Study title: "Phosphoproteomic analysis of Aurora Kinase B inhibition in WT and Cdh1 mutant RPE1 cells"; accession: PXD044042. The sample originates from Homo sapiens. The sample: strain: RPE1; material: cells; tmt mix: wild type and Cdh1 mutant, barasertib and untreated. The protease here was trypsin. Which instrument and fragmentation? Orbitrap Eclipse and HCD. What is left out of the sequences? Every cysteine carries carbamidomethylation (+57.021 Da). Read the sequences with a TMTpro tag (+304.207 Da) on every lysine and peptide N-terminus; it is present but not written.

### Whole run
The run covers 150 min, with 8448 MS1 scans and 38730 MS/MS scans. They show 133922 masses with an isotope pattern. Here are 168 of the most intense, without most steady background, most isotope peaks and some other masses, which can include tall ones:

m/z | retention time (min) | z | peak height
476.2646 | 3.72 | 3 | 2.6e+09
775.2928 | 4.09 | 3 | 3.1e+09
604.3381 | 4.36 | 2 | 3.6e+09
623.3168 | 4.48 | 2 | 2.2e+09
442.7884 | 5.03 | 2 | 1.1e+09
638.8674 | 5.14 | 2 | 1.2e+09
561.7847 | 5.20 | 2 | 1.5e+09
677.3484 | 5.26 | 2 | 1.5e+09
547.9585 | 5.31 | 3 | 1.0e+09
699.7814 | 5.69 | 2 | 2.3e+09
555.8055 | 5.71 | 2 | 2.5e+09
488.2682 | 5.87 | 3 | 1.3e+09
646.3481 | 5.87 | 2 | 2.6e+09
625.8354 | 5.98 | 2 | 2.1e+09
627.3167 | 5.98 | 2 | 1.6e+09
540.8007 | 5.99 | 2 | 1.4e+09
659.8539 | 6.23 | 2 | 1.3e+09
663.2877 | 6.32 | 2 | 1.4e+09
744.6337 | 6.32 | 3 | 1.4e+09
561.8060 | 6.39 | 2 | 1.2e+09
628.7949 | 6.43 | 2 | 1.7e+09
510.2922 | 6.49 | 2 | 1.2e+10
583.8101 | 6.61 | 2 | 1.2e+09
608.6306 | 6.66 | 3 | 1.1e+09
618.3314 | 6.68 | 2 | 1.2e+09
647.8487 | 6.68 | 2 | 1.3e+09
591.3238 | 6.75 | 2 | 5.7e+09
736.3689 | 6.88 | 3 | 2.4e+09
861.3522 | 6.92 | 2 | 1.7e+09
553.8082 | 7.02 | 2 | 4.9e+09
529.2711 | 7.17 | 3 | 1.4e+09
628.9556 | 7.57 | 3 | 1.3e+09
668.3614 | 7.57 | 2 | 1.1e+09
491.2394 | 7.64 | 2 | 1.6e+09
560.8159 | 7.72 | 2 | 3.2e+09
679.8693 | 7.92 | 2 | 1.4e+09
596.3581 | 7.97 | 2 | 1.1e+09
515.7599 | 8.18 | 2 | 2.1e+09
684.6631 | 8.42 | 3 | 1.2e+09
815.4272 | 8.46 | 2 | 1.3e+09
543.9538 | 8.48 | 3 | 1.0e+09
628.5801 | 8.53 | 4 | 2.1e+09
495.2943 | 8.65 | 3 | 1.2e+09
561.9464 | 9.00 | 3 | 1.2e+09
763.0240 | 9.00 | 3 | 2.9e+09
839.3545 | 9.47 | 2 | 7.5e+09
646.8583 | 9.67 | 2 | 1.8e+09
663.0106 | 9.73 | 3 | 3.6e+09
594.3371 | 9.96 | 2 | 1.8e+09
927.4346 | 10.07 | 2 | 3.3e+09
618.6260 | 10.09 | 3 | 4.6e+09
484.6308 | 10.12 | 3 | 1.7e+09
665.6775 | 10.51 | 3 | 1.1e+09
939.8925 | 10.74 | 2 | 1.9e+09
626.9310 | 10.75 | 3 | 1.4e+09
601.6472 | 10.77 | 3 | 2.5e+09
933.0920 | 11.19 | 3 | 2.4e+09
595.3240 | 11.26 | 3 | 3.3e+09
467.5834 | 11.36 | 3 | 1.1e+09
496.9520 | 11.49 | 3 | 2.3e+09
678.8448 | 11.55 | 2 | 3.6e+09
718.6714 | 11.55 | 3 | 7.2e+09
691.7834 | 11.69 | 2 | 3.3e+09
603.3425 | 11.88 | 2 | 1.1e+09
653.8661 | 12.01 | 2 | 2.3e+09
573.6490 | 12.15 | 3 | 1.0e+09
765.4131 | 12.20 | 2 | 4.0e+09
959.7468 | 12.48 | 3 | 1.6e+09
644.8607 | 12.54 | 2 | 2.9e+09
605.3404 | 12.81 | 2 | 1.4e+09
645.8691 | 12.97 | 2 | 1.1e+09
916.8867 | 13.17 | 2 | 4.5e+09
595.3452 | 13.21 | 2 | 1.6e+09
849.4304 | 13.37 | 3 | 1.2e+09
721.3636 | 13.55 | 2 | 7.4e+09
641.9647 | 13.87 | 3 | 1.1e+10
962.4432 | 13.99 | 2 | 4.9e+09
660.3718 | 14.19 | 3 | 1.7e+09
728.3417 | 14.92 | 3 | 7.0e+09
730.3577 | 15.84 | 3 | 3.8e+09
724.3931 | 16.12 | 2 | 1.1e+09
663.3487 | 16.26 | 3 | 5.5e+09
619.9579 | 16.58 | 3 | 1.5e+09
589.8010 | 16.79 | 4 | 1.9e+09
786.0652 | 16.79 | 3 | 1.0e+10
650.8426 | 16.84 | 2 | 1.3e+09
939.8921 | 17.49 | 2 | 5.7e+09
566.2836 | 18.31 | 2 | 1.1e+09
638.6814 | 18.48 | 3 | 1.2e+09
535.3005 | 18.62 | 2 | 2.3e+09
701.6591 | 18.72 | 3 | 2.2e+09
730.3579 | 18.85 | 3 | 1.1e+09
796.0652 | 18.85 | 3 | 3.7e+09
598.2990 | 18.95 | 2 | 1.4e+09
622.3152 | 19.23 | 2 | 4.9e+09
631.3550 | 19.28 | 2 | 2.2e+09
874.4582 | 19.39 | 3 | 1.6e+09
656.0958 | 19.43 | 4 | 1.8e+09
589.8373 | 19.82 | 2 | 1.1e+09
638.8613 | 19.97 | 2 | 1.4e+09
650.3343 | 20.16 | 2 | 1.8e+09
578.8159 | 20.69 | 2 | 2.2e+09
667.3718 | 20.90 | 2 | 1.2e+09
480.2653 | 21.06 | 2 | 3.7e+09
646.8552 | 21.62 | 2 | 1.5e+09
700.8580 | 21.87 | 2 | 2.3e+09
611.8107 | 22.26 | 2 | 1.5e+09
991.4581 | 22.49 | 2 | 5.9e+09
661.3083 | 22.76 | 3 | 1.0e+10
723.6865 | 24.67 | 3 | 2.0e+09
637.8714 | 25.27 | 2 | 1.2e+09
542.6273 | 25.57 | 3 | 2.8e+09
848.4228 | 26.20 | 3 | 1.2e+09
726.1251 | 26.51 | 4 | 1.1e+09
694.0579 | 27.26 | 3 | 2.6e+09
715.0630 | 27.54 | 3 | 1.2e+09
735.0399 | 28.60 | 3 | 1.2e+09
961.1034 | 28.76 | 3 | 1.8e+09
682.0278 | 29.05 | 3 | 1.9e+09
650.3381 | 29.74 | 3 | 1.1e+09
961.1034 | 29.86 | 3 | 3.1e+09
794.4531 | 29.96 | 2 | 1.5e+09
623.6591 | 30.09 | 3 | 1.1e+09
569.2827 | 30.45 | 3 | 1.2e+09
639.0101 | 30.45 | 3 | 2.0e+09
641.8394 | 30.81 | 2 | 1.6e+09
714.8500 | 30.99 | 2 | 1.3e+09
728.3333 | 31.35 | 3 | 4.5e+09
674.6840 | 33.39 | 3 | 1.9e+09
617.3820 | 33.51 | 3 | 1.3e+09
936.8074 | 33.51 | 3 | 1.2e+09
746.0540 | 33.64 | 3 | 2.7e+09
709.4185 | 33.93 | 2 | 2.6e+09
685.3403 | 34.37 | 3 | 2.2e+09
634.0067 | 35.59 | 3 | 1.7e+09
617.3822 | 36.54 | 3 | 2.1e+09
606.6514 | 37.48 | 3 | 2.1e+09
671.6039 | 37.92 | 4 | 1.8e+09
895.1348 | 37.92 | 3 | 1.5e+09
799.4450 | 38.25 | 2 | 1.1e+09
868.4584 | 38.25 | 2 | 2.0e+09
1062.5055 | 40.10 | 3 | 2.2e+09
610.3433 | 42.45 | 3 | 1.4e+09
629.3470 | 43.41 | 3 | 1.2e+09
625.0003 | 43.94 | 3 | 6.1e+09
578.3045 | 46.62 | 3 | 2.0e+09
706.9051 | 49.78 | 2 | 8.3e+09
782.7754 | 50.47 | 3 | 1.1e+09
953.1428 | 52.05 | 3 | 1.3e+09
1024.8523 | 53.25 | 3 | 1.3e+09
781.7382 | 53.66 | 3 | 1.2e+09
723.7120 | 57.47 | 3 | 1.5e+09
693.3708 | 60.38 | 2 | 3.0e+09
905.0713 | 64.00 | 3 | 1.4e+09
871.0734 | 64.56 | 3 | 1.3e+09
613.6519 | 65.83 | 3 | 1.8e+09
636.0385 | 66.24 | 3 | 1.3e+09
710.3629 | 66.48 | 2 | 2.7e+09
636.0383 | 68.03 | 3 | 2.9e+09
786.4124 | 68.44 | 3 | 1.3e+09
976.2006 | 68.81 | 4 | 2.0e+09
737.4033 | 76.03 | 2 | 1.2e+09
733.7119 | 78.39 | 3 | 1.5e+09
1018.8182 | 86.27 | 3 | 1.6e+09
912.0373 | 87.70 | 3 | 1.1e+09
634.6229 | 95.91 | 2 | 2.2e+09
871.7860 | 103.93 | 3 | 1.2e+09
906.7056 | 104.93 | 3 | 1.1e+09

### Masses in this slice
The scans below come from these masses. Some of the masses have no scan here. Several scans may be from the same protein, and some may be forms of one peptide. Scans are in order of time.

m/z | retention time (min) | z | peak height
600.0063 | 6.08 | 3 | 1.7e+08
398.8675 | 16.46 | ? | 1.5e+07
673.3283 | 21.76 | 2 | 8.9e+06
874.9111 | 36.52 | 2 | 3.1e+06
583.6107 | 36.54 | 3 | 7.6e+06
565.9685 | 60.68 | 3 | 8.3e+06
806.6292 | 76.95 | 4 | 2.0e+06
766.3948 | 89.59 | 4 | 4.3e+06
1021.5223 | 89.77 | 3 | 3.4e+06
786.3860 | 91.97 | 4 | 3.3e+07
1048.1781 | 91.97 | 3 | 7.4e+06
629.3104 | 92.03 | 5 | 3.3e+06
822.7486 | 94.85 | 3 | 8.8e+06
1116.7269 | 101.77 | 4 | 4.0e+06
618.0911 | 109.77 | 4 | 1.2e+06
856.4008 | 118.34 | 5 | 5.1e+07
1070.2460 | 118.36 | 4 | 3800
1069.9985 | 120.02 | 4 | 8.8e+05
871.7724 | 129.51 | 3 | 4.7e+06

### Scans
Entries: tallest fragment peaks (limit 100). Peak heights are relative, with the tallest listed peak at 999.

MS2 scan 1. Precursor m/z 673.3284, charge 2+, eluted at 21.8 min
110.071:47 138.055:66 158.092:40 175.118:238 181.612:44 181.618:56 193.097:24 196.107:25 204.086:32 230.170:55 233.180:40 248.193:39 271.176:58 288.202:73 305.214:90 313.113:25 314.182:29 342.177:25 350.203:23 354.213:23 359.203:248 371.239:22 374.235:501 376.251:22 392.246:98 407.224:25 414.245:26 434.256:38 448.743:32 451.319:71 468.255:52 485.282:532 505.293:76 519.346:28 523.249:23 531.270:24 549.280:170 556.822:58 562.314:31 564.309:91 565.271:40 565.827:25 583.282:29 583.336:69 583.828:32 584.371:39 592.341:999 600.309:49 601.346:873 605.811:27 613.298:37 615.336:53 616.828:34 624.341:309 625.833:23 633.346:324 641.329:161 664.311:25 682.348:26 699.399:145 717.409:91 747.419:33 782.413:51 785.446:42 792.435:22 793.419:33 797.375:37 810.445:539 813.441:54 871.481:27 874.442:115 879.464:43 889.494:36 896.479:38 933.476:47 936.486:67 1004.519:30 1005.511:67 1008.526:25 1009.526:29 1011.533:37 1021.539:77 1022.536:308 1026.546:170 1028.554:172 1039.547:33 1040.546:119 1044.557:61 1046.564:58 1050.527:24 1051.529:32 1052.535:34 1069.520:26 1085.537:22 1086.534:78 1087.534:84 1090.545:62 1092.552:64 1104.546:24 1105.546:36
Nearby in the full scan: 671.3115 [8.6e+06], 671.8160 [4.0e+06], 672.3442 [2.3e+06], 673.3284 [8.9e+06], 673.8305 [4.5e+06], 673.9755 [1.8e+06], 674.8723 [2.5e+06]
Likeliest peptide: S(ph)PLDNM(ox)IR
How sure: 90%
Fragment annotation: y1-NH3 = 158.092 | y1 = 175.118 | y2-NH3 = 271.176 | y2 = 288.202 | cleaved tag = 305.214 | y3-CH4SO = 371.239 | y4-CH4SO = 485.282 | y4-H2O = 531.270 | y4 = 549.280 | b3-H3PO4 = 584.371 | y5-CH4SO = 600.309 | prec-H3PO4^2+ = 624.341 | prec-CH4SO^2+ = 641.329 | y5 = 664.311 | b3 = 682.348 | b4-H3PO4 = 699.399 | b4 = 797.375 | y7-CH4SO = 810.445 | b5-H3PO4 = 813.441 | y7 = 874.442

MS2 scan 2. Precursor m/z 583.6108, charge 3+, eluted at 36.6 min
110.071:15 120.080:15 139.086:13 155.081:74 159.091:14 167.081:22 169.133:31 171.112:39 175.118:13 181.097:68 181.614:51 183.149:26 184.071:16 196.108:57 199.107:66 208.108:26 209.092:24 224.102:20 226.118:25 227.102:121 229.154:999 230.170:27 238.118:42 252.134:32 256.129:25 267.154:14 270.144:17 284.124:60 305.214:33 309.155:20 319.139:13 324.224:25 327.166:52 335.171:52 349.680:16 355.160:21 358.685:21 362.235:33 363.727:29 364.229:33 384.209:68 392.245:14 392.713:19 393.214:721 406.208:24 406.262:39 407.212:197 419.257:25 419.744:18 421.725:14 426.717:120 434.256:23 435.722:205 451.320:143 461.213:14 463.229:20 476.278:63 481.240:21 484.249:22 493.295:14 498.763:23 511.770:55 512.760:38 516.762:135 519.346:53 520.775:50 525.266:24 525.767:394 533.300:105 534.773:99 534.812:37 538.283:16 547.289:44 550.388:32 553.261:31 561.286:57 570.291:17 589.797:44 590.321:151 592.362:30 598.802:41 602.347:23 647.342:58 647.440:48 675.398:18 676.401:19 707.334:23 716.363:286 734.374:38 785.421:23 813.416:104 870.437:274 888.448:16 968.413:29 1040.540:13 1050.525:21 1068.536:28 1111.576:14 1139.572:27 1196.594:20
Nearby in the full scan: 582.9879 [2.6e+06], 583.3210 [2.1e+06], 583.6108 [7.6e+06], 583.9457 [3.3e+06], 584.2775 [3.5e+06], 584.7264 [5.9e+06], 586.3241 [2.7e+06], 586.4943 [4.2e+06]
Likeliest peptide: GGGGGGS(ph)PGPTAGPEPL
How sure: 99%
Fragment annotation: int AGP = 226.118 | y2 = 229.154 | int GPT-H2O = 238.118 | int PGP = 252.134 | int GPT = 256.129 | int PTA = 270.144 | int GPE = 284.124 | cleaved tag = 305.214 | int GPTA = 327.166 | int AGPE = 355.160 | b1 = 362.235 | b2 = 419.257 | b3 = 476.278 | int PGPTAG = 481.240 | b4 = 533.300 | int PTAGPE = 553.261 | b5 = 590.321 | b6 = 647.342 | b7-H3PO4 = 716.363 | b8-H3PO4 = 813.416 | b9-H3PO4 = 870.437 | b9 = 968.413 | b11-H3PO4 = 1068.536 | b12-H3PO4 = 1139.572 | b13-H3PO4 = 1196.594

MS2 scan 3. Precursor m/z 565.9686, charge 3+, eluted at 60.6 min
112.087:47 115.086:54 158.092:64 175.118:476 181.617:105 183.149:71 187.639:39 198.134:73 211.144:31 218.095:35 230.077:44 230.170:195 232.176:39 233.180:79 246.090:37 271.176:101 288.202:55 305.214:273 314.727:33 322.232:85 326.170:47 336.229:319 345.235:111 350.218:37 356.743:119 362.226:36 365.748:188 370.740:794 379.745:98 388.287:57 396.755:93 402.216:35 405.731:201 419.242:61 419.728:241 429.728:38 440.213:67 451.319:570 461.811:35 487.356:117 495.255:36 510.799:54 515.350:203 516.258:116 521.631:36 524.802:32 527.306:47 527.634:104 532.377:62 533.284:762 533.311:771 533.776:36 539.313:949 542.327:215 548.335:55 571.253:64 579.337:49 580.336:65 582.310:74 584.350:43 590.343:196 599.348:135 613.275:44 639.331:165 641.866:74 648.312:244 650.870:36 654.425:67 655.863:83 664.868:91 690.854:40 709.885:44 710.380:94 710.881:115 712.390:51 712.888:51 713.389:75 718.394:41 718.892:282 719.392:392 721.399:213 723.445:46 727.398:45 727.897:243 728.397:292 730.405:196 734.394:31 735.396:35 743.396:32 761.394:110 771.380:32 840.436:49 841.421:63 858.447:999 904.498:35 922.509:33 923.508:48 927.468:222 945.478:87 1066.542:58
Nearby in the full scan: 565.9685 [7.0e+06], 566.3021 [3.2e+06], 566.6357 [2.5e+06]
Likeliest peptide: PLRS(ph)PLDNMIR
How sure: 99%
Fragment annotation: imm R-NH3 = 112.087 | y1-NH3 = 158.092 | y1 = 175.118 | int PL-CO = 183.149 | int PL = 211.144 | int NM-CO = 218.095 | int DN = 230.077 | int NM = 246.090 | y2-NH3 = 271.176 | y2 = 288.202 | cleaved tag = 305.214 | int PLD = 326.170 | b3^2+ = 336.229 | b4-H3PO4^2+ = 370.740 | y3-NH3 = 402.216 | y3 = 419.242 | b4^2+ = 419.728 | y7^2+ = 429.728 | int PLDN = 440.213 | a2 = 487.356 | b2 = 515.350 | y4-NH3 = 516.258 | y4 = 533.284 | prec-H3PO4^3+ = 533.311 | int PLDNM = 571.253 | b7^2+ = 582.310 | b8-H3PO4^2+ = 590.343 | b8^2+ = 639.331 | y5 = 648.312 | b3-NH3 = 654.425 | b9-H3PO4^2+ = 655.863 | y6 = 761.394 | y7-H2O = 840.436 | y7-NH3 = 841.421 | y7 = 858.447 | y8-H3PO4 = 927.468

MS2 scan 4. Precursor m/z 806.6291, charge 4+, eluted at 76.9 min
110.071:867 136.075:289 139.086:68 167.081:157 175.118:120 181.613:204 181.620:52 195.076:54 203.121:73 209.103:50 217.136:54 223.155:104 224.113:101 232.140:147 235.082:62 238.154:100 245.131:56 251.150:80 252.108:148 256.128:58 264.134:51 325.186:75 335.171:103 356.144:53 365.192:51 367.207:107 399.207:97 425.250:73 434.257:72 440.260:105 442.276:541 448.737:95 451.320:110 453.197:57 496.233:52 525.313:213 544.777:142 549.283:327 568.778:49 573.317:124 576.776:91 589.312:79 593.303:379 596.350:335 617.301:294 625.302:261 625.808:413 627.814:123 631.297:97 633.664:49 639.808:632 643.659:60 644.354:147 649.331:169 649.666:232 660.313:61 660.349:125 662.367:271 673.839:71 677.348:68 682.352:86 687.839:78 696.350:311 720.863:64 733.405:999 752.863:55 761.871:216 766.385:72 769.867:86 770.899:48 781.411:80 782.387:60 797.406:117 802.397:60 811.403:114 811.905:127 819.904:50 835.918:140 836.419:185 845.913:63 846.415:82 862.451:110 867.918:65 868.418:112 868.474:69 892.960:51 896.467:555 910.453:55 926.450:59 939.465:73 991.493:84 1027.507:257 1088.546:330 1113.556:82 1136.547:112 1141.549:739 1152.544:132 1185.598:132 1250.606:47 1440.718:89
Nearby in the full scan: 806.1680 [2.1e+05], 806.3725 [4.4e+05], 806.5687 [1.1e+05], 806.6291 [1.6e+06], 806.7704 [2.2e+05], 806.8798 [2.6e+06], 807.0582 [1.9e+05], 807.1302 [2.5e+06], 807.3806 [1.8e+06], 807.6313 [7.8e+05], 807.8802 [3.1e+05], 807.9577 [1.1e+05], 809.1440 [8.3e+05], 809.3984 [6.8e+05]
Likeliest peptide: EDLAYMNHIMVSVS(ph)PPEEHAM(ox)PIGR
How sure: 55%
Not ruled out: EDLAYMNHIMVS(ph)VSPPEEHAM(ox)PIGR (40%)
Fragment annotation under the best match: imm H = 110.071 | imm Y = 136.075 | y1 = 175.118 | int HA = 209.103 | int IM-CO = 217.136 | int HI-CO = 223.155 | int NH-CO = 224.113 | y2 = 232.140 | int IM = 245.131 | int HI = 251.150 | int NH = 252.108 | int PEE = 356.144 | int NHI = 365.192 | y7-CH4SO^2+ = 367.207 | y7^2+ = 399.207 | y4-NH3 = 425.250 | b1 = 434.257 | y4 = 442.276 | int PPEE = 453.197 | int MNHI = 496.233 | y5-CH4SO = 525.313 | y10-CH4SO^2+ = 544.777 | b2 = 549.283 | y10^2+ = 576.776 | y5 = 589.312 | y11-CH4SO^2+ = 593.303 | y6-CH4SO = 596.350 | y11^2+ = 625.302 | b8-NH3^2+ = 631.297 | b8^2+ = 639.808 | b3-H2O = 644.354 | y6 = 660.349 | b3 = 662.367 | b9-NH3^2+ = 687.839 | b9^2+ = 696.350 | b4 = 733.405 | b10-H2O^2+ = 752.863 | b10^2+ = 761.871 | y7 = 797.406 | b11-H2O^2+ = 802.397 | b11^2+ = 811.403 | b11^2+ isotope = 811.905 | b12-H2O^2+ = 845.913 | b12-NH3^2+ = 846.415 | y8-CH4SO = 862.451 | y16-H3PO4^2+ = 867.918 | y16-H3PO4^2+ isotope = 868.418 | a5 = 868.474 | b5 = 896.467 | y8 = 926.450 | y9-CH4SO = 991.493 | b6 = 1027.507 | y10-CH4SO = 1088.546 | a7 = 1113.556 | b7 = 1141.549 | y10 = 1152.544 | y11-CH4SO = 1185.598

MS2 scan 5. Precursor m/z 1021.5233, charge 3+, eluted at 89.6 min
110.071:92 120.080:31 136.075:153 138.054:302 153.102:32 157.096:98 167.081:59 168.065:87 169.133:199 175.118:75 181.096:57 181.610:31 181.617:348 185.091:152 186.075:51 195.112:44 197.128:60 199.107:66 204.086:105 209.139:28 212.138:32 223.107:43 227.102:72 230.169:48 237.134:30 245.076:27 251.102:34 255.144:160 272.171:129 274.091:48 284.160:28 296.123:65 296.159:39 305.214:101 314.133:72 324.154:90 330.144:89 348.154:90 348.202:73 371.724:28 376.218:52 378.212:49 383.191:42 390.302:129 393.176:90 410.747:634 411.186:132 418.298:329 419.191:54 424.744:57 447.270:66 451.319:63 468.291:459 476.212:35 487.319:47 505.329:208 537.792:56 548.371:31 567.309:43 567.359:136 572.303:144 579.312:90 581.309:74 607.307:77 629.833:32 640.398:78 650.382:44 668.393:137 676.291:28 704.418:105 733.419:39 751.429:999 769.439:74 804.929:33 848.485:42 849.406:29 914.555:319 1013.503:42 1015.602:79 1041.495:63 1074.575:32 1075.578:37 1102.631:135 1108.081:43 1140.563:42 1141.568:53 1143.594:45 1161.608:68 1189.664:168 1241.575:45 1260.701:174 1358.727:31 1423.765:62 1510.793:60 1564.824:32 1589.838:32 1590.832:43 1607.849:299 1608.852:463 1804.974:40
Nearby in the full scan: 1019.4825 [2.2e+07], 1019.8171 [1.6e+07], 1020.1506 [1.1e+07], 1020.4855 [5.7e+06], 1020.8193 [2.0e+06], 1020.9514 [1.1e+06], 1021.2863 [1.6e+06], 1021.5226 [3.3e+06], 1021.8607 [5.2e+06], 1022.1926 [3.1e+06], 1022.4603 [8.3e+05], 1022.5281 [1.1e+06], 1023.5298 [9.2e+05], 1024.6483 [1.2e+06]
Likeliest peptide: ISYT(ph)PPESPVPSYASSTPLHVPVPR
How sure: 99%
Fragment annotation: imm H = 110.071 | imm Y = 136.075 | int SP-CO = 157.096 | int SP-H2O = 167.081 | int PV-CO = 169.133 | y1 = 175.118 | int TP-H2O = 181.096 | int SP = 185.091 | int PP = 195.112 | int PV = 197.128 | int TP = 199.107 | int HV-CO = 209.139 | int SY-CO = 223.107 | int PE = 227.102 | int HV = 237.134 | int SY = 251.102 | y2-NH3 = 255.144 | y2 = 272.171 | int SPV = 284.160 | int PES-H2O = 296.123 | cleaved tag = 305.214 | int PES = 314.133 | int PPE = 324.154 | int PSY-H2O = 330.144 | int PSY = 348.154 | int PLH = 348.202 | a1 = 390.302 | int PPES = 411.186 | b1 = 418.298 | int PSYA = 419.191 | int PLHV = 447.270 | y4 = 468.291 | b2-H2O = 487.319 | b2 = 505.329 | y5 = 567.359 | int PPESPV = 607.307 | a3 = 640.398 | b3-H2O = 650.382 | b3 = 668.393 | y6 = 704.418 | b4-H3PO4 = 751.429 | b5-H3PO4 = 848.485 | b4 = 849.406 | y8 = 914.555 | y9 = 1015.602 | b7-H3PO4 = 1074.575 | b7-H3PO4 isotope = 1075.578 | y10 = 1102.631 | b8-H3PO4 = 1161.608 | y11 = 1189.664 | b8-H2O = 1241.575 | y12 = 1260.701 | y13 = 1423.765 | y14 = 1510.793 | y15-H2O = 1589.838 | y15-NH3 = 1590.832 | y15 = 1607.849 | y15 isotope = 1608.852

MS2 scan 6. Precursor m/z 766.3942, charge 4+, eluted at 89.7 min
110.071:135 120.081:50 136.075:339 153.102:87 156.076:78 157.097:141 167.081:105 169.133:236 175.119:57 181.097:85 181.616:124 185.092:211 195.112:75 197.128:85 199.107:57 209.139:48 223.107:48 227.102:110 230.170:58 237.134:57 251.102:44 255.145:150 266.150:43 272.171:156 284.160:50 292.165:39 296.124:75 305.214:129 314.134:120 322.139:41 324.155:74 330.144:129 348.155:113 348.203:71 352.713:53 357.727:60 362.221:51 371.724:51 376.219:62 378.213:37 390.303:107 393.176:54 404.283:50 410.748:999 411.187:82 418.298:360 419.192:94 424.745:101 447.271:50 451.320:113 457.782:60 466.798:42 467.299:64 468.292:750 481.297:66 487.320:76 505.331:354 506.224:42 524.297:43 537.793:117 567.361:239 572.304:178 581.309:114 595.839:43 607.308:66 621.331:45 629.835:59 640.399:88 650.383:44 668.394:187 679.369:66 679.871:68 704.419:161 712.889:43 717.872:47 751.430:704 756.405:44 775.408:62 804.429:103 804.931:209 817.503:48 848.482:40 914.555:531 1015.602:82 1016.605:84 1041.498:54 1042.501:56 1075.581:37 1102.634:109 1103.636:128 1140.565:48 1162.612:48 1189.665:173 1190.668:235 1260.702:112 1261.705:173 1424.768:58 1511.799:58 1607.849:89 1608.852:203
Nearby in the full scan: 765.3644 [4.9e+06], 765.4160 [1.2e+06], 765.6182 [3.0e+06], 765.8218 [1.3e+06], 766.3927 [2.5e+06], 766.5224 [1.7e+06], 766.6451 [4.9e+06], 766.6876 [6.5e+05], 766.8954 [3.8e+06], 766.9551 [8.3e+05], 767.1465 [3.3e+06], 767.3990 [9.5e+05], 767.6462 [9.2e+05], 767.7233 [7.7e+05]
The same neutral mass as scan 5, in a different charge state and at about the same time. Shared peaks include scan 5's y5, y6, y8, y9, y10, y11, y12 and y15.
Likeliest peptide: ISYT(ph)PPESPVPSYASSTPLHVPVPR
How sure: 99%
Fragment annotation: imm H = 110.071 | imm Y = 136.075 | int SP-CO = 157.097 | int SP-H2O = 167.081 | int PV-CO = 169.133 | y1 = 175.119 | int TP-H2O = 181.097 | int SP = 185.092 | int PP = 195.112 | int PV = 197.128 | int TP = 199.107 | int HV-CO = 209.139 | int SY-CO = 223.107 | int PE = 227.102 | int HV = 237.134 | int SY = 251.102 | y2-NH3 = 255.145 | int SPV-H2O = 266.150 | y2 = 272.171 | int SPV = 284.160 | int PES-H2O = 296.124 | cleaved tag = 305.214 | int PES = 314.134 | int SYA = 322.139 | int PPE = 324.155 | int PSY-H2O = 330.144 | int PSY = 348.155 | int PLH = 348.203 | y6^2+ = 352.713 | a1 = 390.303 | int PPES = 411.187 | b1 = 418.298 | int PSYA = 419.192 | int PLHV = 447.271 | y8^2+ = 457.782 | y4 = 468.292 | b2-H2O = 487.320 | b2 = 505.331 | int PSYAS = 506.224 | y5 = 567.361 | int PPESPV = 607.308 | a3 = 640.399 | b3-H2O = 650.383 | b3 = 668.394 | y6 = 704.419 | b4-H3PO4 = 751.430 | y15^2+ = 804.429 | y7 = 817.503 | b5-H3PO4 = 848.482 | y8 = 914.555 | y9 = 1015.602 | y9 isotope = 1016.605 | y10 = 1102.634 | y10 isotope = 1103.636 | y11 = 1189.665 | y11 isotope = 1190.668 | y12 = 1260.702 | y12 isotope = 1261.705 | y15 = 1607.849

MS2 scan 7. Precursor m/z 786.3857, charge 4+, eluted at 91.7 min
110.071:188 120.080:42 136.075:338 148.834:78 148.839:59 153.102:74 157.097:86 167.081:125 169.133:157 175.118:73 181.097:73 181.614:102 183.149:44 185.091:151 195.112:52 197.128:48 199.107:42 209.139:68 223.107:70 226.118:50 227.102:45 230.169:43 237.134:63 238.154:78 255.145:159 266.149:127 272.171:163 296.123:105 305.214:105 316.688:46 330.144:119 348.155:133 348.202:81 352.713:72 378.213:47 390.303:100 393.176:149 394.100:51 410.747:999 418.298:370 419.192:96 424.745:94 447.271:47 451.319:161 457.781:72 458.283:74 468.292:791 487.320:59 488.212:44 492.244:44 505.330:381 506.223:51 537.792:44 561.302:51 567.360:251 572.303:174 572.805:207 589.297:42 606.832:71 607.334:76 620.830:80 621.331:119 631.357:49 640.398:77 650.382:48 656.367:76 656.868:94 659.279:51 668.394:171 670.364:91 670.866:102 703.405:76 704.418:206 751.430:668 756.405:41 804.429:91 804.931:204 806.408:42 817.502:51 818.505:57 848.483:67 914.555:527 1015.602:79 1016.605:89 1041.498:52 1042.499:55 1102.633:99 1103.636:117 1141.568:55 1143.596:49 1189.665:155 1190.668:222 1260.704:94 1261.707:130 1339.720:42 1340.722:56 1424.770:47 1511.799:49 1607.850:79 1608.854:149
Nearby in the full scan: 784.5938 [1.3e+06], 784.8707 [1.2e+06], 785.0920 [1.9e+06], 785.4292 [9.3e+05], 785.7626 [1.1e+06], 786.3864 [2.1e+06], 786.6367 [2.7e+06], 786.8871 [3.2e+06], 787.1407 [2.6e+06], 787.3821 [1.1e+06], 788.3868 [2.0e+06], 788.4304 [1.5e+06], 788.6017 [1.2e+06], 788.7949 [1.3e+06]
Relative to scan 5, the neutral mass is about 79.97 Da heavier. Shared peaks include scan 5's y5, y6, y8, y9, y10, y11, y12 and y15.
Likeliest peptide: ISYT(ph)PPES(ph)PVPSYASSTPLHVPVPR
How sure: 99%
Fragment annotation: imm H = 110.071 | imm Y = 136.075 | int PS-CO = 157.097 | int PS-H2O = 167.081 | int PV-CO = 169.133 | y1 = 175.118 | int TP-H2O = 181.097 | int PS = 185.091 | int PP = 195.112 | int PV = 197.128 | int TP = 199.107 | int HV-CO = 209.139 | int PE = 227.102 | int HV = 237.134 | y2-NH3 = 255.145 | y2 = 272.171 | cleaved tag = 305.214 | int PSY-H2O = 330.144 | int PSY = 348.155 | int PLH = 348.202 | y6^2+ = 352.713 | a1 = 390.303 | int PES(ph) = 394.100 | b1 = 418.298 | int PSYA = 419.192 | int PLHV = 447.271 | y8^2+ = 457.781 | y8^2+ isotope = 458.283 | y4 = 468.292 | b2-H2O = 487.320 | b2 = 505.330 | int PSYAS = 506.223 | y5 = 567.360 | a3 = 640.398 | b3-H2O = 650.382 | b3 = 668.394 | y6 = 704.418 | b4-H3PO4 = 751.430 | y15^2+ = 804.429 | y7 = 817.502 | b5-H3PO4 = 848.483 | y8 = 914.555 | y9 = 1015.602 | y9 isotope = 1016.605 | y19-H2O^2+ = 1041.498 | y10 = 1102.633 | y10 isotope = 1103.636 | y11 = 1189.665 | y11 isotope = 1190.668 | y12 = 1260.704 | y12 isotope = 1261.707 | y15 = 1607.850 | y15 isotope = 1608.854

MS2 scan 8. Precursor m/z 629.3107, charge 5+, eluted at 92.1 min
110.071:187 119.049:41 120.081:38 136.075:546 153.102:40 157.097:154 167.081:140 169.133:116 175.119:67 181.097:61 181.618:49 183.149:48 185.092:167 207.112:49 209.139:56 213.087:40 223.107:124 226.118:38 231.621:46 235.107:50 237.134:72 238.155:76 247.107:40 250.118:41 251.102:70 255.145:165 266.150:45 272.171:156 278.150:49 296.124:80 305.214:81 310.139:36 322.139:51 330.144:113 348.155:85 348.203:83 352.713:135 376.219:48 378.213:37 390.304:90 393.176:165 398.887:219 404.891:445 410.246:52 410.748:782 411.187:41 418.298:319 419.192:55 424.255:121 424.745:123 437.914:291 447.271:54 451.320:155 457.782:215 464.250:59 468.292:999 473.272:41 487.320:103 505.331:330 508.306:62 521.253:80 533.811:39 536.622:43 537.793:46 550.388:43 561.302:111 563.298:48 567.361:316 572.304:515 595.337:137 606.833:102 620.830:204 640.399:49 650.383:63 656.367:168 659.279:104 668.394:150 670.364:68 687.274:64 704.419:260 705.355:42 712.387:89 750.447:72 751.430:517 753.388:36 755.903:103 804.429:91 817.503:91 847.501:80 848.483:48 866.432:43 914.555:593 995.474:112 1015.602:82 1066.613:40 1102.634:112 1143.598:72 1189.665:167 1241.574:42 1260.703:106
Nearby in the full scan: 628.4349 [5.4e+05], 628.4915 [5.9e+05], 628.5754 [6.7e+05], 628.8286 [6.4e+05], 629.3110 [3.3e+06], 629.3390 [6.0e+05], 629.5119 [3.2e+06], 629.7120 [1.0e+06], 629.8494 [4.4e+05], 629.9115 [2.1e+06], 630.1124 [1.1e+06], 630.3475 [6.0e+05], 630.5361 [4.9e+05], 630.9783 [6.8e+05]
The same neutral mass as scan 7, in a different charge state and at about the same time. Recurring here: scan 7's y7, y8, y8^2+, y9, y10, y11, y12 and y15^2+.
Likeliest peptide: ISYT(ph)PPES(ph)PVPSYASSTPLHVPVPR
How sure: 99%
Fragment annotation: imm H = 110.071 | imm Y = 136.075 | int PS-CO = 157.097 | int PS-H2O = 167.081 | y1 = 175.119 | int PS = 185.092 | int YA-CO = 207.112 | int HV-CO = 209.139 | int SY-CO = 223.107 | int YA = 235.107 | int HV = 237.134 | int SY = 251.102 | y2-NH3 = 255.145 | y2 = 272.171 | cleaved tag = 305.214 | int SYA = 322.139 | int PSY-H2O = 330.144 | int PSY = 348.155 | int PLH = 348.203 | y6^2+ = 352.713 | a1 = 390.304 | b1 = 418.298 | int PSYA = 419.192 | int PLHV = 447.271 | y8^2+ = 457.782 | y4 = 468.292 | b2-H2O = 487.320 | b2 = 505.331 | y9^2+ = 508.306 | y15^3+ = 536.622 | y5 = 567.361 | y11^2+ = 595.337 | a3 = 640.399 | b3-H2O = 650.383 | b3 = 668.394 | int PPES(ph)PV = 687.274 | y6 = 704.419 | y13^2+ = 712.387 | b4-H3PO4 = 751.430 | y14^2+ = 755.903 | y15^2+ = 804.429 | y7 = 817.503 | b5-H3PO4 = 848.483 | y8 = 914.555 | y9 = 1015.602 | y10 = 1102.634 | y11 = 1189.665 | b8-H3PO4 = 1241.574 | y12 = 1260.703

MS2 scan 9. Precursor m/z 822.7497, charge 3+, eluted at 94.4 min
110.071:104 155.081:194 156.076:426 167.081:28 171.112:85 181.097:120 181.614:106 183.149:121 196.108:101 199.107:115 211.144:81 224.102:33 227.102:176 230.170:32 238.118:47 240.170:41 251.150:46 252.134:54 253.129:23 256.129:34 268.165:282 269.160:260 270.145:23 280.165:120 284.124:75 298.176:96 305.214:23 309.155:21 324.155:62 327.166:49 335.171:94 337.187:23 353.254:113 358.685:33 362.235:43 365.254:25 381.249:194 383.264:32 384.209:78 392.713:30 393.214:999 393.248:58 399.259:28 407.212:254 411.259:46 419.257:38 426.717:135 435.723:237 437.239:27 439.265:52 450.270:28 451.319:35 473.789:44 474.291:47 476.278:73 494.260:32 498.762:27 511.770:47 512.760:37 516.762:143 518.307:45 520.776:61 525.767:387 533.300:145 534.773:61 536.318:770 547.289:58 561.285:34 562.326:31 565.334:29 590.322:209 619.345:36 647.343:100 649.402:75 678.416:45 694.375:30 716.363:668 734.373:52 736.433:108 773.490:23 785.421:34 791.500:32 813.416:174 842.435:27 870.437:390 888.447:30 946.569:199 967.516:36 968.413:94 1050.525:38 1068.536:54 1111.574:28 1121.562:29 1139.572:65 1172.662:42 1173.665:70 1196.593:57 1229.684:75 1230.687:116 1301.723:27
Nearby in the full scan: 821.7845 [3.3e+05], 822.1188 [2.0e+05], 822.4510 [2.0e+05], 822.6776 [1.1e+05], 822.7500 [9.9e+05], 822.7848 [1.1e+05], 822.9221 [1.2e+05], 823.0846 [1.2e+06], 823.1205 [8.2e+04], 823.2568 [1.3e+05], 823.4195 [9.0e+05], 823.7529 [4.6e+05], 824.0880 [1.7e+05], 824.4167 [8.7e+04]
Against scan 2, the neutral mass is about 717.42 Da heavier. Recurring here: scan 2's b1, b2, b3, b4, b5, b6 and b9. Shifted by that mass: scan 2's y2 to 946.569 (y9 here).
Likeliest peptide: GGGGGGS(ph)PGPTAGPEPLSLPGILH
How sure: 99%
Fragment annotation: imm H = 110.071 | int PG = 155.081 | y1 = 156.076 | int GI = 171.112 | int PT-H2O = 181.097 | int PL-CO = 183.149 | int PT = 199.107 | int PL = 211.144 | int PE = 227.102 | int GPT-H2O = 238.118 | y2-H2O = 251.150 | int PGP = 252.134 | int GPT = 256.129 | int LPG = 268.165 | y2 = 269.160 | int PTA = 270.145 | int PLS-H2O = 280.165 | int GPE = 284.124 | int PLS = 298.176 | cleaved tag = 305.214 | int PEP = 324.155 | int GPTA = 327.166 | b1 = 362.235 | int LPGI = 381.249 | int PLSL = 411.259 | b2 = 419.257 | int PEPL = 437.239 | y4 = 439.265 | y9^2+ = 473.789 | y9^2+ isotope = 474.291 | b3 = 476.278 | b4 = 533.300 | y5 = 536.318 | a5 = 562.326 | int PLSLPG = 565.334 | b5 = 590.322 | a6 = 619.345 | b6 = 647.343 | y6 = 649.402 | b7-H3PO4 = 716.363 | y7 = 736.433 | b8-H3PO4 = 813.416 | b9-H3PO4 = 870.437 | y9 = 946.569 | b9 = 968.413 | b11-H3PO4 = 1068.536 | b12-H3PO4 = 1139.572 | y11 = 1172.662 | b13-H3PO4 = 1196.593 | y12 = 1229.684

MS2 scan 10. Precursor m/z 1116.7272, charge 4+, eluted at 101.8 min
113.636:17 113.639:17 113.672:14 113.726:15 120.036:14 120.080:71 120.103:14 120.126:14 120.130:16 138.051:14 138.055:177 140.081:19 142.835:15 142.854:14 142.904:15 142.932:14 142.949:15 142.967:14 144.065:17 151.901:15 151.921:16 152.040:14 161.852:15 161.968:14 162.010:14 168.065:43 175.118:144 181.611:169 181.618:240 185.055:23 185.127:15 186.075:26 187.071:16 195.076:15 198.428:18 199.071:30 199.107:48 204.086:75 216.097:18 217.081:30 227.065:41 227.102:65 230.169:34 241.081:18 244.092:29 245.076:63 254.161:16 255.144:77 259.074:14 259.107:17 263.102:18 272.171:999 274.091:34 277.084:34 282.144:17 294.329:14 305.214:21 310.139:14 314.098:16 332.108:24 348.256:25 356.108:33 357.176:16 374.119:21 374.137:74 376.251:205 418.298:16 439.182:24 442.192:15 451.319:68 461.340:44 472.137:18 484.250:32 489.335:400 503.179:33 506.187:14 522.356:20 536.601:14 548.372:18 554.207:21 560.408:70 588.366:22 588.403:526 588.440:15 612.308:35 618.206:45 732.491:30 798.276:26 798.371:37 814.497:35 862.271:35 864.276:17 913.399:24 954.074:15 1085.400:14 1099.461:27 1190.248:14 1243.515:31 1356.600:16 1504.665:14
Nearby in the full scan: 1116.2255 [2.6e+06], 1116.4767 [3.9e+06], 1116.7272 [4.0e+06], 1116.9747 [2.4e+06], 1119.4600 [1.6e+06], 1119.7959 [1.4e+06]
Likeliest peptide: ALVPEM(ox)EDEDEEDDSEDAINEFDFLGSGEDGEGAPDPR with an M+3 precursor
How sure: 90%
Fragment annotation: imm F = 120.080 | y1 = 175.118 | int AI = 185.127 | int DA = 187.071 | int SE-H2O = 199.071 | int PE-CO = 199.107 | int NE-CO = 216.097 | int SE = 217.081 | int ED-H2O = 227.065 | int PE = 227.102 | int NE = 244.092 | int ED = 245.076 | y2-H2O = 254.161 | y2-NH3 = 255.144 | int EM(ox)-H2O = 259.074 | int FD = 263.102 | y2 = 272.171 | int EM(ox) = 277.084 | cleaved tag = 305.214 | int PDP = 310.139 | int DSE-H2O = 314.098 | int DSE = 332.108 | a1 = 348.256 | int EDE-H2O = 356.108 | int INE = 357.176 | int EDE = 374.119 | int PEM(ox) = 374.137 | b1 = 376.251 | a2 = 461.340 | y4 = 484.250 | b2 = 489.335 | int PEM(ox)E = 503.179 | int NEFD = 506.187 | a3 = 560.408 | b3 = 588.403 | y6 = 612.308 | int PEM(ox)ED = 618.206 | y8 = 798.371 | b5 = 814.497 | y9 = 913.399 | y11 = 1099.461 | y13 = 1243.515 | y14 = 1356.600

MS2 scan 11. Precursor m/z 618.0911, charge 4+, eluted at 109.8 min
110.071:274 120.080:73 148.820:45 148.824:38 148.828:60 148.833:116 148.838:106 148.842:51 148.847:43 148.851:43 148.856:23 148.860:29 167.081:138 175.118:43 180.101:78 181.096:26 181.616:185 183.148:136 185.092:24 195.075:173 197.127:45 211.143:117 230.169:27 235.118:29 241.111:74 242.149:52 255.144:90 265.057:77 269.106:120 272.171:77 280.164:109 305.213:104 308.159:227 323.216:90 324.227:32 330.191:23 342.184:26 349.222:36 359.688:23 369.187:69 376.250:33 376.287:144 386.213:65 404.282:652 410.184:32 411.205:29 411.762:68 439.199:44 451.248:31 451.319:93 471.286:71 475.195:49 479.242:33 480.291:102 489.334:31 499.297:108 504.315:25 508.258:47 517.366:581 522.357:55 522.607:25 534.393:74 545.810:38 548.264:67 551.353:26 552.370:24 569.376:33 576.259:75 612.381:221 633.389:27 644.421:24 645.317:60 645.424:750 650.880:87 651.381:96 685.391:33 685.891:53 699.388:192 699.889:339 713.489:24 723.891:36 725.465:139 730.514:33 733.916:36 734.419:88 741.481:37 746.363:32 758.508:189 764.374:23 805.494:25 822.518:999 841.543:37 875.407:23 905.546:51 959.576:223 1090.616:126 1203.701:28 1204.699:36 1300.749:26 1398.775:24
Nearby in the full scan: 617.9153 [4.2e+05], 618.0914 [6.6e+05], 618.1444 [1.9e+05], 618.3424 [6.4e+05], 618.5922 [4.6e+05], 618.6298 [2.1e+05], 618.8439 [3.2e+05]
Likeliest peptide: VIQLM(ox)PS(ph)PIMHPLILNPR
How sure: 99%
Fragment annotation: imm H = 110.071 | y1 = 175.118 | int PI-CO = 183.148 | int PI = 211.143 | int HP = 235.118 | int MH-CO = 241.111 | int IQ = 242.149 | y2-NH3 = 255.144 | int PS(ph) = 265.057 | int MH = 269.106 | y2 = 272.171 | cleaved tag = 305.213 | int PLI = 324.227 | int PIM = 342.184 | y3-NH3 = 369.187 | a1 = 376.287 | y3 = 386.213 | b1 = 404.282 | y7^2+ = 411.762 | int PS(ph)PI = 475.195 | int PIMH = 479.242 | y8^2+ = 480.291 | y4 = 499.297 | b2 = 517.366 | y9^2+ = 545.810 | int PLILN = 551.353 | y5 = 612.381 | b3 = 645.424 | y11^2+ = 650.880 | y11^2+ isotope = 651.381 | y12-H3PO4^2+ = 685.391 | y12-H3PO4^2+ isotope = 685.891 | y6 = 725.465 | a4 = 730.514 | y13-H3PO4^2+ = 733.916 | b4-NH3 = 741.481 | b4 = 758.508 | y7-NH3 = 805.494 | y7 = 822.518 | b5-CH4SO = 841.543 | b5 = 905.546 | y8 = 959.576 | y9 = 1090.616 | y10 = 1203.701 | y10 isotope = 1204.699 | y11 = 1300.749

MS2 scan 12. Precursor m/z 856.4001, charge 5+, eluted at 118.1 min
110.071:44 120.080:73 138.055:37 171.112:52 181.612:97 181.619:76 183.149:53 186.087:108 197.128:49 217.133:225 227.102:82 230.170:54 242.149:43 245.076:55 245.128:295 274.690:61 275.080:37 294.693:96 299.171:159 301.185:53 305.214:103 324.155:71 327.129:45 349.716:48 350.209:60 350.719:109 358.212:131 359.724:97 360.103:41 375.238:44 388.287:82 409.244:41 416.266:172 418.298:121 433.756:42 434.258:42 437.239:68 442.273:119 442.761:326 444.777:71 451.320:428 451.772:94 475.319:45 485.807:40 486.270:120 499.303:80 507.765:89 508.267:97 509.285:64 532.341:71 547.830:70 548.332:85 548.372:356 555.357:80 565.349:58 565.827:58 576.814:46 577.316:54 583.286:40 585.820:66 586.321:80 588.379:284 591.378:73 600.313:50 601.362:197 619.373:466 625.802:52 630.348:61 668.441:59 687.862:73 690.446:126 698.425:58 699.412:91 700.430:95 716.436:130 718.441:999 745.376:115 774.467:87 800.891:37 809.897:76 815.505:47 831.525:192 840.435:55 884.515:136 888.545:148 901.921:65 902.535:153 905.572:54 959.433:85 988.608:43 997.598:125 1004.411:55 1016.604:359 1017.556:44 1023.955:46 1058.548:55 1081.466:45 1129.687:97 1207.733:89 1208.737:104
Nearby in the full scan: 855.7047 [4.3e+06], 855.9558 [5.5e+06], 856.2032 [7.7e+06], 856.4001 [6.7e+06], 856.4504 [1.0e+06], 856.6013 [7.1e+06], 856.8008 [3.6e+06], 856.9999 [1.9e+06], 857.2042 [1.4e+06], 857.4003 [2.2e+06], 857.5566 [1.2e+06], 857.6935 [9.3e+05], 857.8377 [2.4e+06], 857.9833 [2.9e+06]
Likeliest peptide: LGGSVLGQIPFLQNCEDEDS(ph)DEDDELDSVQHK with an M+1 precursor
How sure: 98%
Fragment annotation: imm H = 110.071 | imm F = 120.080 | int LG = 171.112 | int GQ = 186.087 | int PF-CO = 217.133 | int QI = 242.149 | int ED = 245.076 | int PF = 245.128 | int NC = 275.080 | y2^2+ = 294.693 | int LGQ = 299.171 | cleaved tag = 305.214 | y3-NH3^2+ = 350.209 | int IPF = 358.212 | int DED = 360.103 | b1 = 418.298 | y1 = 451.320 | y5^2+ = 451.772 | b2 = 475.319 | int QIPF = 486.270 | y6^2+ = 509.285 | b3 = 532.341 | y7^2+ = 565.827 | y2 = 588.379 | a4 = 591.378 | int PFLQN = 600.313 | b4-H2O = 601.362 | b4 = 619.373 | y8^2+ = 630.348 | y9^2+ = 687.862 | a5 = 690.446 | y3-H2O = 698.425 | y3-NH3 = 699.412 | b5-H2O = 700.430 | y3 = 716.436 | b5 = 718.441 | y10^2+ = 745.376 | y11-H2O^2+ = 800.891 | y11^2+ = 809.897 | y4 = 815.505 | b6 = 831.525 | b7 = 888.545 | y13-H3PO4^2+ = 901.921 | y5 = 902.535 | y14-H3PO4^2+ = 959.433 | a8 = 988.608 | b8 = 1016.604 | y6 = 1017.556 | y15-H3PO4^2+ = 1023.955 | y16-H3PO4^2+ = 1081.466 | b9 = 1129.687 | b10-H2O = 1208.737

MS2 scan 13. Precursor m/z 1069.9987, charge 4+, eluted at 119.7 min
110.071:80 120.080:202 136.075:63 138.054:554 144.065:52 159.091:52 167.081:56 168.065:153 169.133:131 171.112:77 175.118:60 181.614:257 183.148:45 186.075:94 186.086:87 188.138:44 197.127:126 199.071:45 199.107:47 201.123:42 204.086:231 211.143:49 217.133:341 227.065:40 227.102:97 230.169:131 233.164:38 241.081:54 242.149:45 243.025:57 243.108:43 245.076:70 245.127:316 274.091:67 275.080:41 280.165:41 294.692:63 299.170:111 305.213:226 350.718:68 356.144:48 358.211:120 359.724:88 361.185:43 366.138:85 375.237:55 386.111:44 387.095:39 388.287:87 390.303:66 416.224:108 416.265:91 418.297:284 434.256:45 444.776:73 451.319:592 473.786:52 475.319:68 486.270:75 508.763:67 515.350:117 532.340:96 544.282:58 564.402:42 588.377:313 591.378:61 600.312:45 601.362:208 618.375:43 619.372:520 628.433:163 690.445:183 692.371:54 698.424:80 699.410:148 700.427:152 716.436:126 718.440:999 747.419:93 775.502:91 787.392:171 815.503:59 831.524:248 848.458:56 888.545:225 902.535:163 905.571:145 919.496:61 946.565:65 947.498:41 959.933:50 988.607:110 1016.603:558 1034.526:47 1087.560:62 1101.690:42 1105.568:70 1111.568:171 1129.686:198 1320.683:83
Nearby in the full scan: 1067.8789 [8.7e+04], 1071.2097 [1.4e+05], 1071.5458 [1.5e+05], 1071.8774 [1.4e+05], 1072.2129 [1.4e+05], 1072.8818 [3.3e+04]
Likeliest peptide: LGGSVLGQIPFLQNCEDEDS(ph)DEDDELDSVQHK
How sure: 90%
Fragment annotation: imm H = 110.071 | imm F = 120.080 | int LG = 171.112 | int IP-CO = 183.148 | int GQ = 186.086 | int IP = 211.143 | int PF-CO = 217.133 | int ED-H2O = 227.065 | int QI = 242.149 | int QN = 243.108 | int ED = 245.076 | int PF = 245.127 | int NC = 275.080 | y2^2+ = 294.692 | int LGQ = 299.170 | cleaved tag = 305.213 | int IPF = 358.211 | a1 = 390.303 | b1 = 418.297 | y1 = 451.319 | b2 = 475.319 | int QIPF = 486.270 | b3 = 532.340 | y2 = 588.377 | a4 = 591.378 | int PFLQN = 600.312 | b4-H2O = 601.362 | b4 = 619.372 | a5 = 690.445 | y3-H2O = 698.424 | y3-NH3 = 699.410 | b5-H2O = 700.427 | y3 = 716.436 | b5 = 718.440 | y4 = 815.503 | b6 = 831.524 | b7 = 888.545 | y5 = 902.535 | a8 = 988.607 | b8 = 1016.603 | a9 = 1101.690 | b9 = 1129.686

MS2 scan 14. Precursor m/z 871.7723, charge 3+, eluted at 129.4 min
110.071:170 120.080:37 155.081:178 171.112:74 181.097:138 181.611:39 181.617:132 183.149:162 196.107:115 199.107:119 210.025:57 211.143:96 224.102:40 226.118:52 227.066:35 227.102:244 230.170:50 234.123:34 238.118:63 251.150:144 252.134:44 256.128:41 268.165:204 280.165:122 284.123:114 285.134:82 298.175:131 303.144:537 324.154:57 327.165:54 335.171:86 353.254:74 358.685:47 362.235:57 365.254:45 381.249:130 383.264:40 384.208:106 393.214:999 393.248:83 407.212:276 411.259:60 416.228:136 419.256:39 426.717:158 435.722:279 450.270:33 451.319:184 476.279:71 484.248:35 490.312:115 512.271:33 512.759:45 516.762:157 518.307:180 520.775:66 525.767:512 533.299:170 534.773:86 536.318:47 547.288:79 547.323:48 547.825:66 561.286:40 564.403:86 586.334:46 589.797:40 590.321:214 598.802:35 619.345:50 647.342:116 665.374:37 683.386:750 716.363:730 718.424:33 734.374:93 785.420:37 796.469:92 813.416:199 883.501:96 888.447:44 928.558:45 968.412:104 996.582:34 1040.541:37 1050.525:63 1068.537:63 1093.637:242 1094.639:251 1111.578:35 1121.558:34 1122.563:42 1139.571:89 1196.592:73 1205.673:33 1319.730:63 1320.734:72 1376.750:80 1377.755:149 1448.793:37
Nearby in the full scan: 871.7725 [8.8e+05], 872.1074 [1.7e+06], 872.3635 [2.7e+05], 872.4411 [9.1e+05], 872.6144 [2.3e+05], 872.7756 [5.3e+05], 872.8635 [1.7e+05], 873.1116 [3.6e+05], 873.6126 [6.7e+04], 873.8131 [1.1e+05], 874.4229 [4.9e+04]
Against scan 9, this peptide measures about 147.07 Da heavier. Recurring here: scan 9's b1, b2, b3, b4, b5, b6 and b9. Moved by the same mass: scan 9's y1 to 303.144 (y2 here), y2 to 416.228 (y3 here), y4 to 586.334 (y5 here), y5 to 683.386 (y6 here), y6 to 796.469 (y7 here).
Likeliest peptide: GGGGGGS(ph)PGPTAGPEPLSLPGILHF
How sure: 99%
Fragment annotation: imm H = 110.071 | imm F = 120.080 | int AGP = 226.118 | int GPT-H2O = 238.118 | int PGP = 252.134 | int GPT = 256.128 | int LPG = 268.165 | int PLS-H2O = 280.165 | int GPE = 284.123 | y2-H2O = 285.134 | int PLS = 298.175 | y2 = 303.144 | int PEP = 324.154 | int GPTA = 327.165 | b1 = 362.235 | int LPGI = 381.249 | int PLSL = 411.259 | y3 = 416.228 | b2 = 419.256 | b3 = 476.279 | int PGILH = 518.307 | b4 = 533.299 | y10^2+ = 547.323 | y5 = 586.334 | b5 = 590.321 | a6 = 619.345 | b6 = 647.342 | y6 = 683.386 | b7-H3PO4 = 716.363 | y7 = 796.469 | b8-H3PO4 = 813.416 | y8 = 883.501 | b9 = 968.412 | y9 = 996.582 | b11-H3PO4 = 1068.537 | y10 = 1093.637 | y10 isotope = 1094.639 | b12-H3PO4 = 1139.571 | b13-H3PO4 = 1196.592 | y12 = 1319.730 | y12 isotope = 1320.734 | y13 = 1376.750

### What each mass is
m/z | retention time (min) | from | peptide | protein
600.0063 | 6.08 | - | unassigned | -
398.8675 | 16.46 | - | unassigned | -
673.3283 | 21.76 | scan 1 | S(ph)PLDNM(ox)IR | ETV6
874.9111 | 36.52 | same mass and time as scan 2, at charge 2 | GGGGGGS(ph)PGPTAGPEPL | STRN4
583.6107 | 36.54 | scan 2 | GGGGGGS(ph)PGPTAGPEPL | STRN4
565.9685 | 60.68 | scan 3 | PLRS(ph)PLDNMIR | ETV6
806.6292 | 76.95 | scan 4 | EDLAYMNHIMVSVS(ph)PPEEHAM(ox)PIGR (site uncertain) | ETV6
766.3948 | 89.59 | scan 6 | ISYT(ph)PPESPVPSYASSTPLHVPVPR | ETV6
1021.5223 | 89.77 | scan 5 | ISYT(ph)PPESPVPSYASSTPLHVPVPR | ETV6
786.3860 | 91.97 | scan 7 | ISYT(ph)PPES(ph)PVPSYASSTPLHVPVPR | ETV6
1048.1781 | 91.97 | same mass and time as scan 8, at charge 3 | ISYT(ph)PPES(ph)PVPSYASSTPLHVPVPR | ETV6
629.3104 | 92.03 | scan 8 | ISYT(ph)PPES(ph)PVPSYASSTPLHVPVPR | ETV6
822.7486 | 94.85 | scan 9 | GGGGGGS(ph)PGPTAGPEPLSLPGILH | STRN4
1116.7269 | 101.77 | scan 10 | ALVPEM(ox)EDEDEEDDSEDAINEFDFLGSGEDGEGAPDPR with an M+3 precursor | STRN4
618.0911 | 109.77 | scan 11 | VIQLM(ox)PS(ph)PIMHPLILNPR | ETV6
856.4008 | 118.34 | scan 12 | LGGSVLGQIPFLQNCEDEDS(ph)DEDDELDSVQHK with an M+1 precursor | STRN4
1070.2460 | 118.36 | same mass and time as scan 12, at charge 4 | LGGSVLGQIPFLQNCEDEDS(ph)DEDDELDSVQHK with an M+1 precursor | STRN4
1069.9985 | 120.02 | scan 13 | LGGSVLGQIPFLQNCEDEDS(ph)DEDDELDSVQHK | STRN4
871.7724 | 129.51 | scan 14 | GGGGGGS(ph)PGPTAGPEPLSLPGILHF | STRN4

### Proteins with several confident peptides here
- Scans 1, 3, 4, 5, 6, 7, 8 and 11: 5 peptides of Transcription factor ETV6 (ETV6, P41212). These scans cover residues 15-39, 200-210, 265-282 and 310-334 of its 452 residues.
- Scans 2, 9, 10, 12, 13 and 14: 5 peptides of Striatin-4 (STRN4, Q9NRL3). These scans cover residues 47-71, 257-288 and 298-335 of its 753 residues.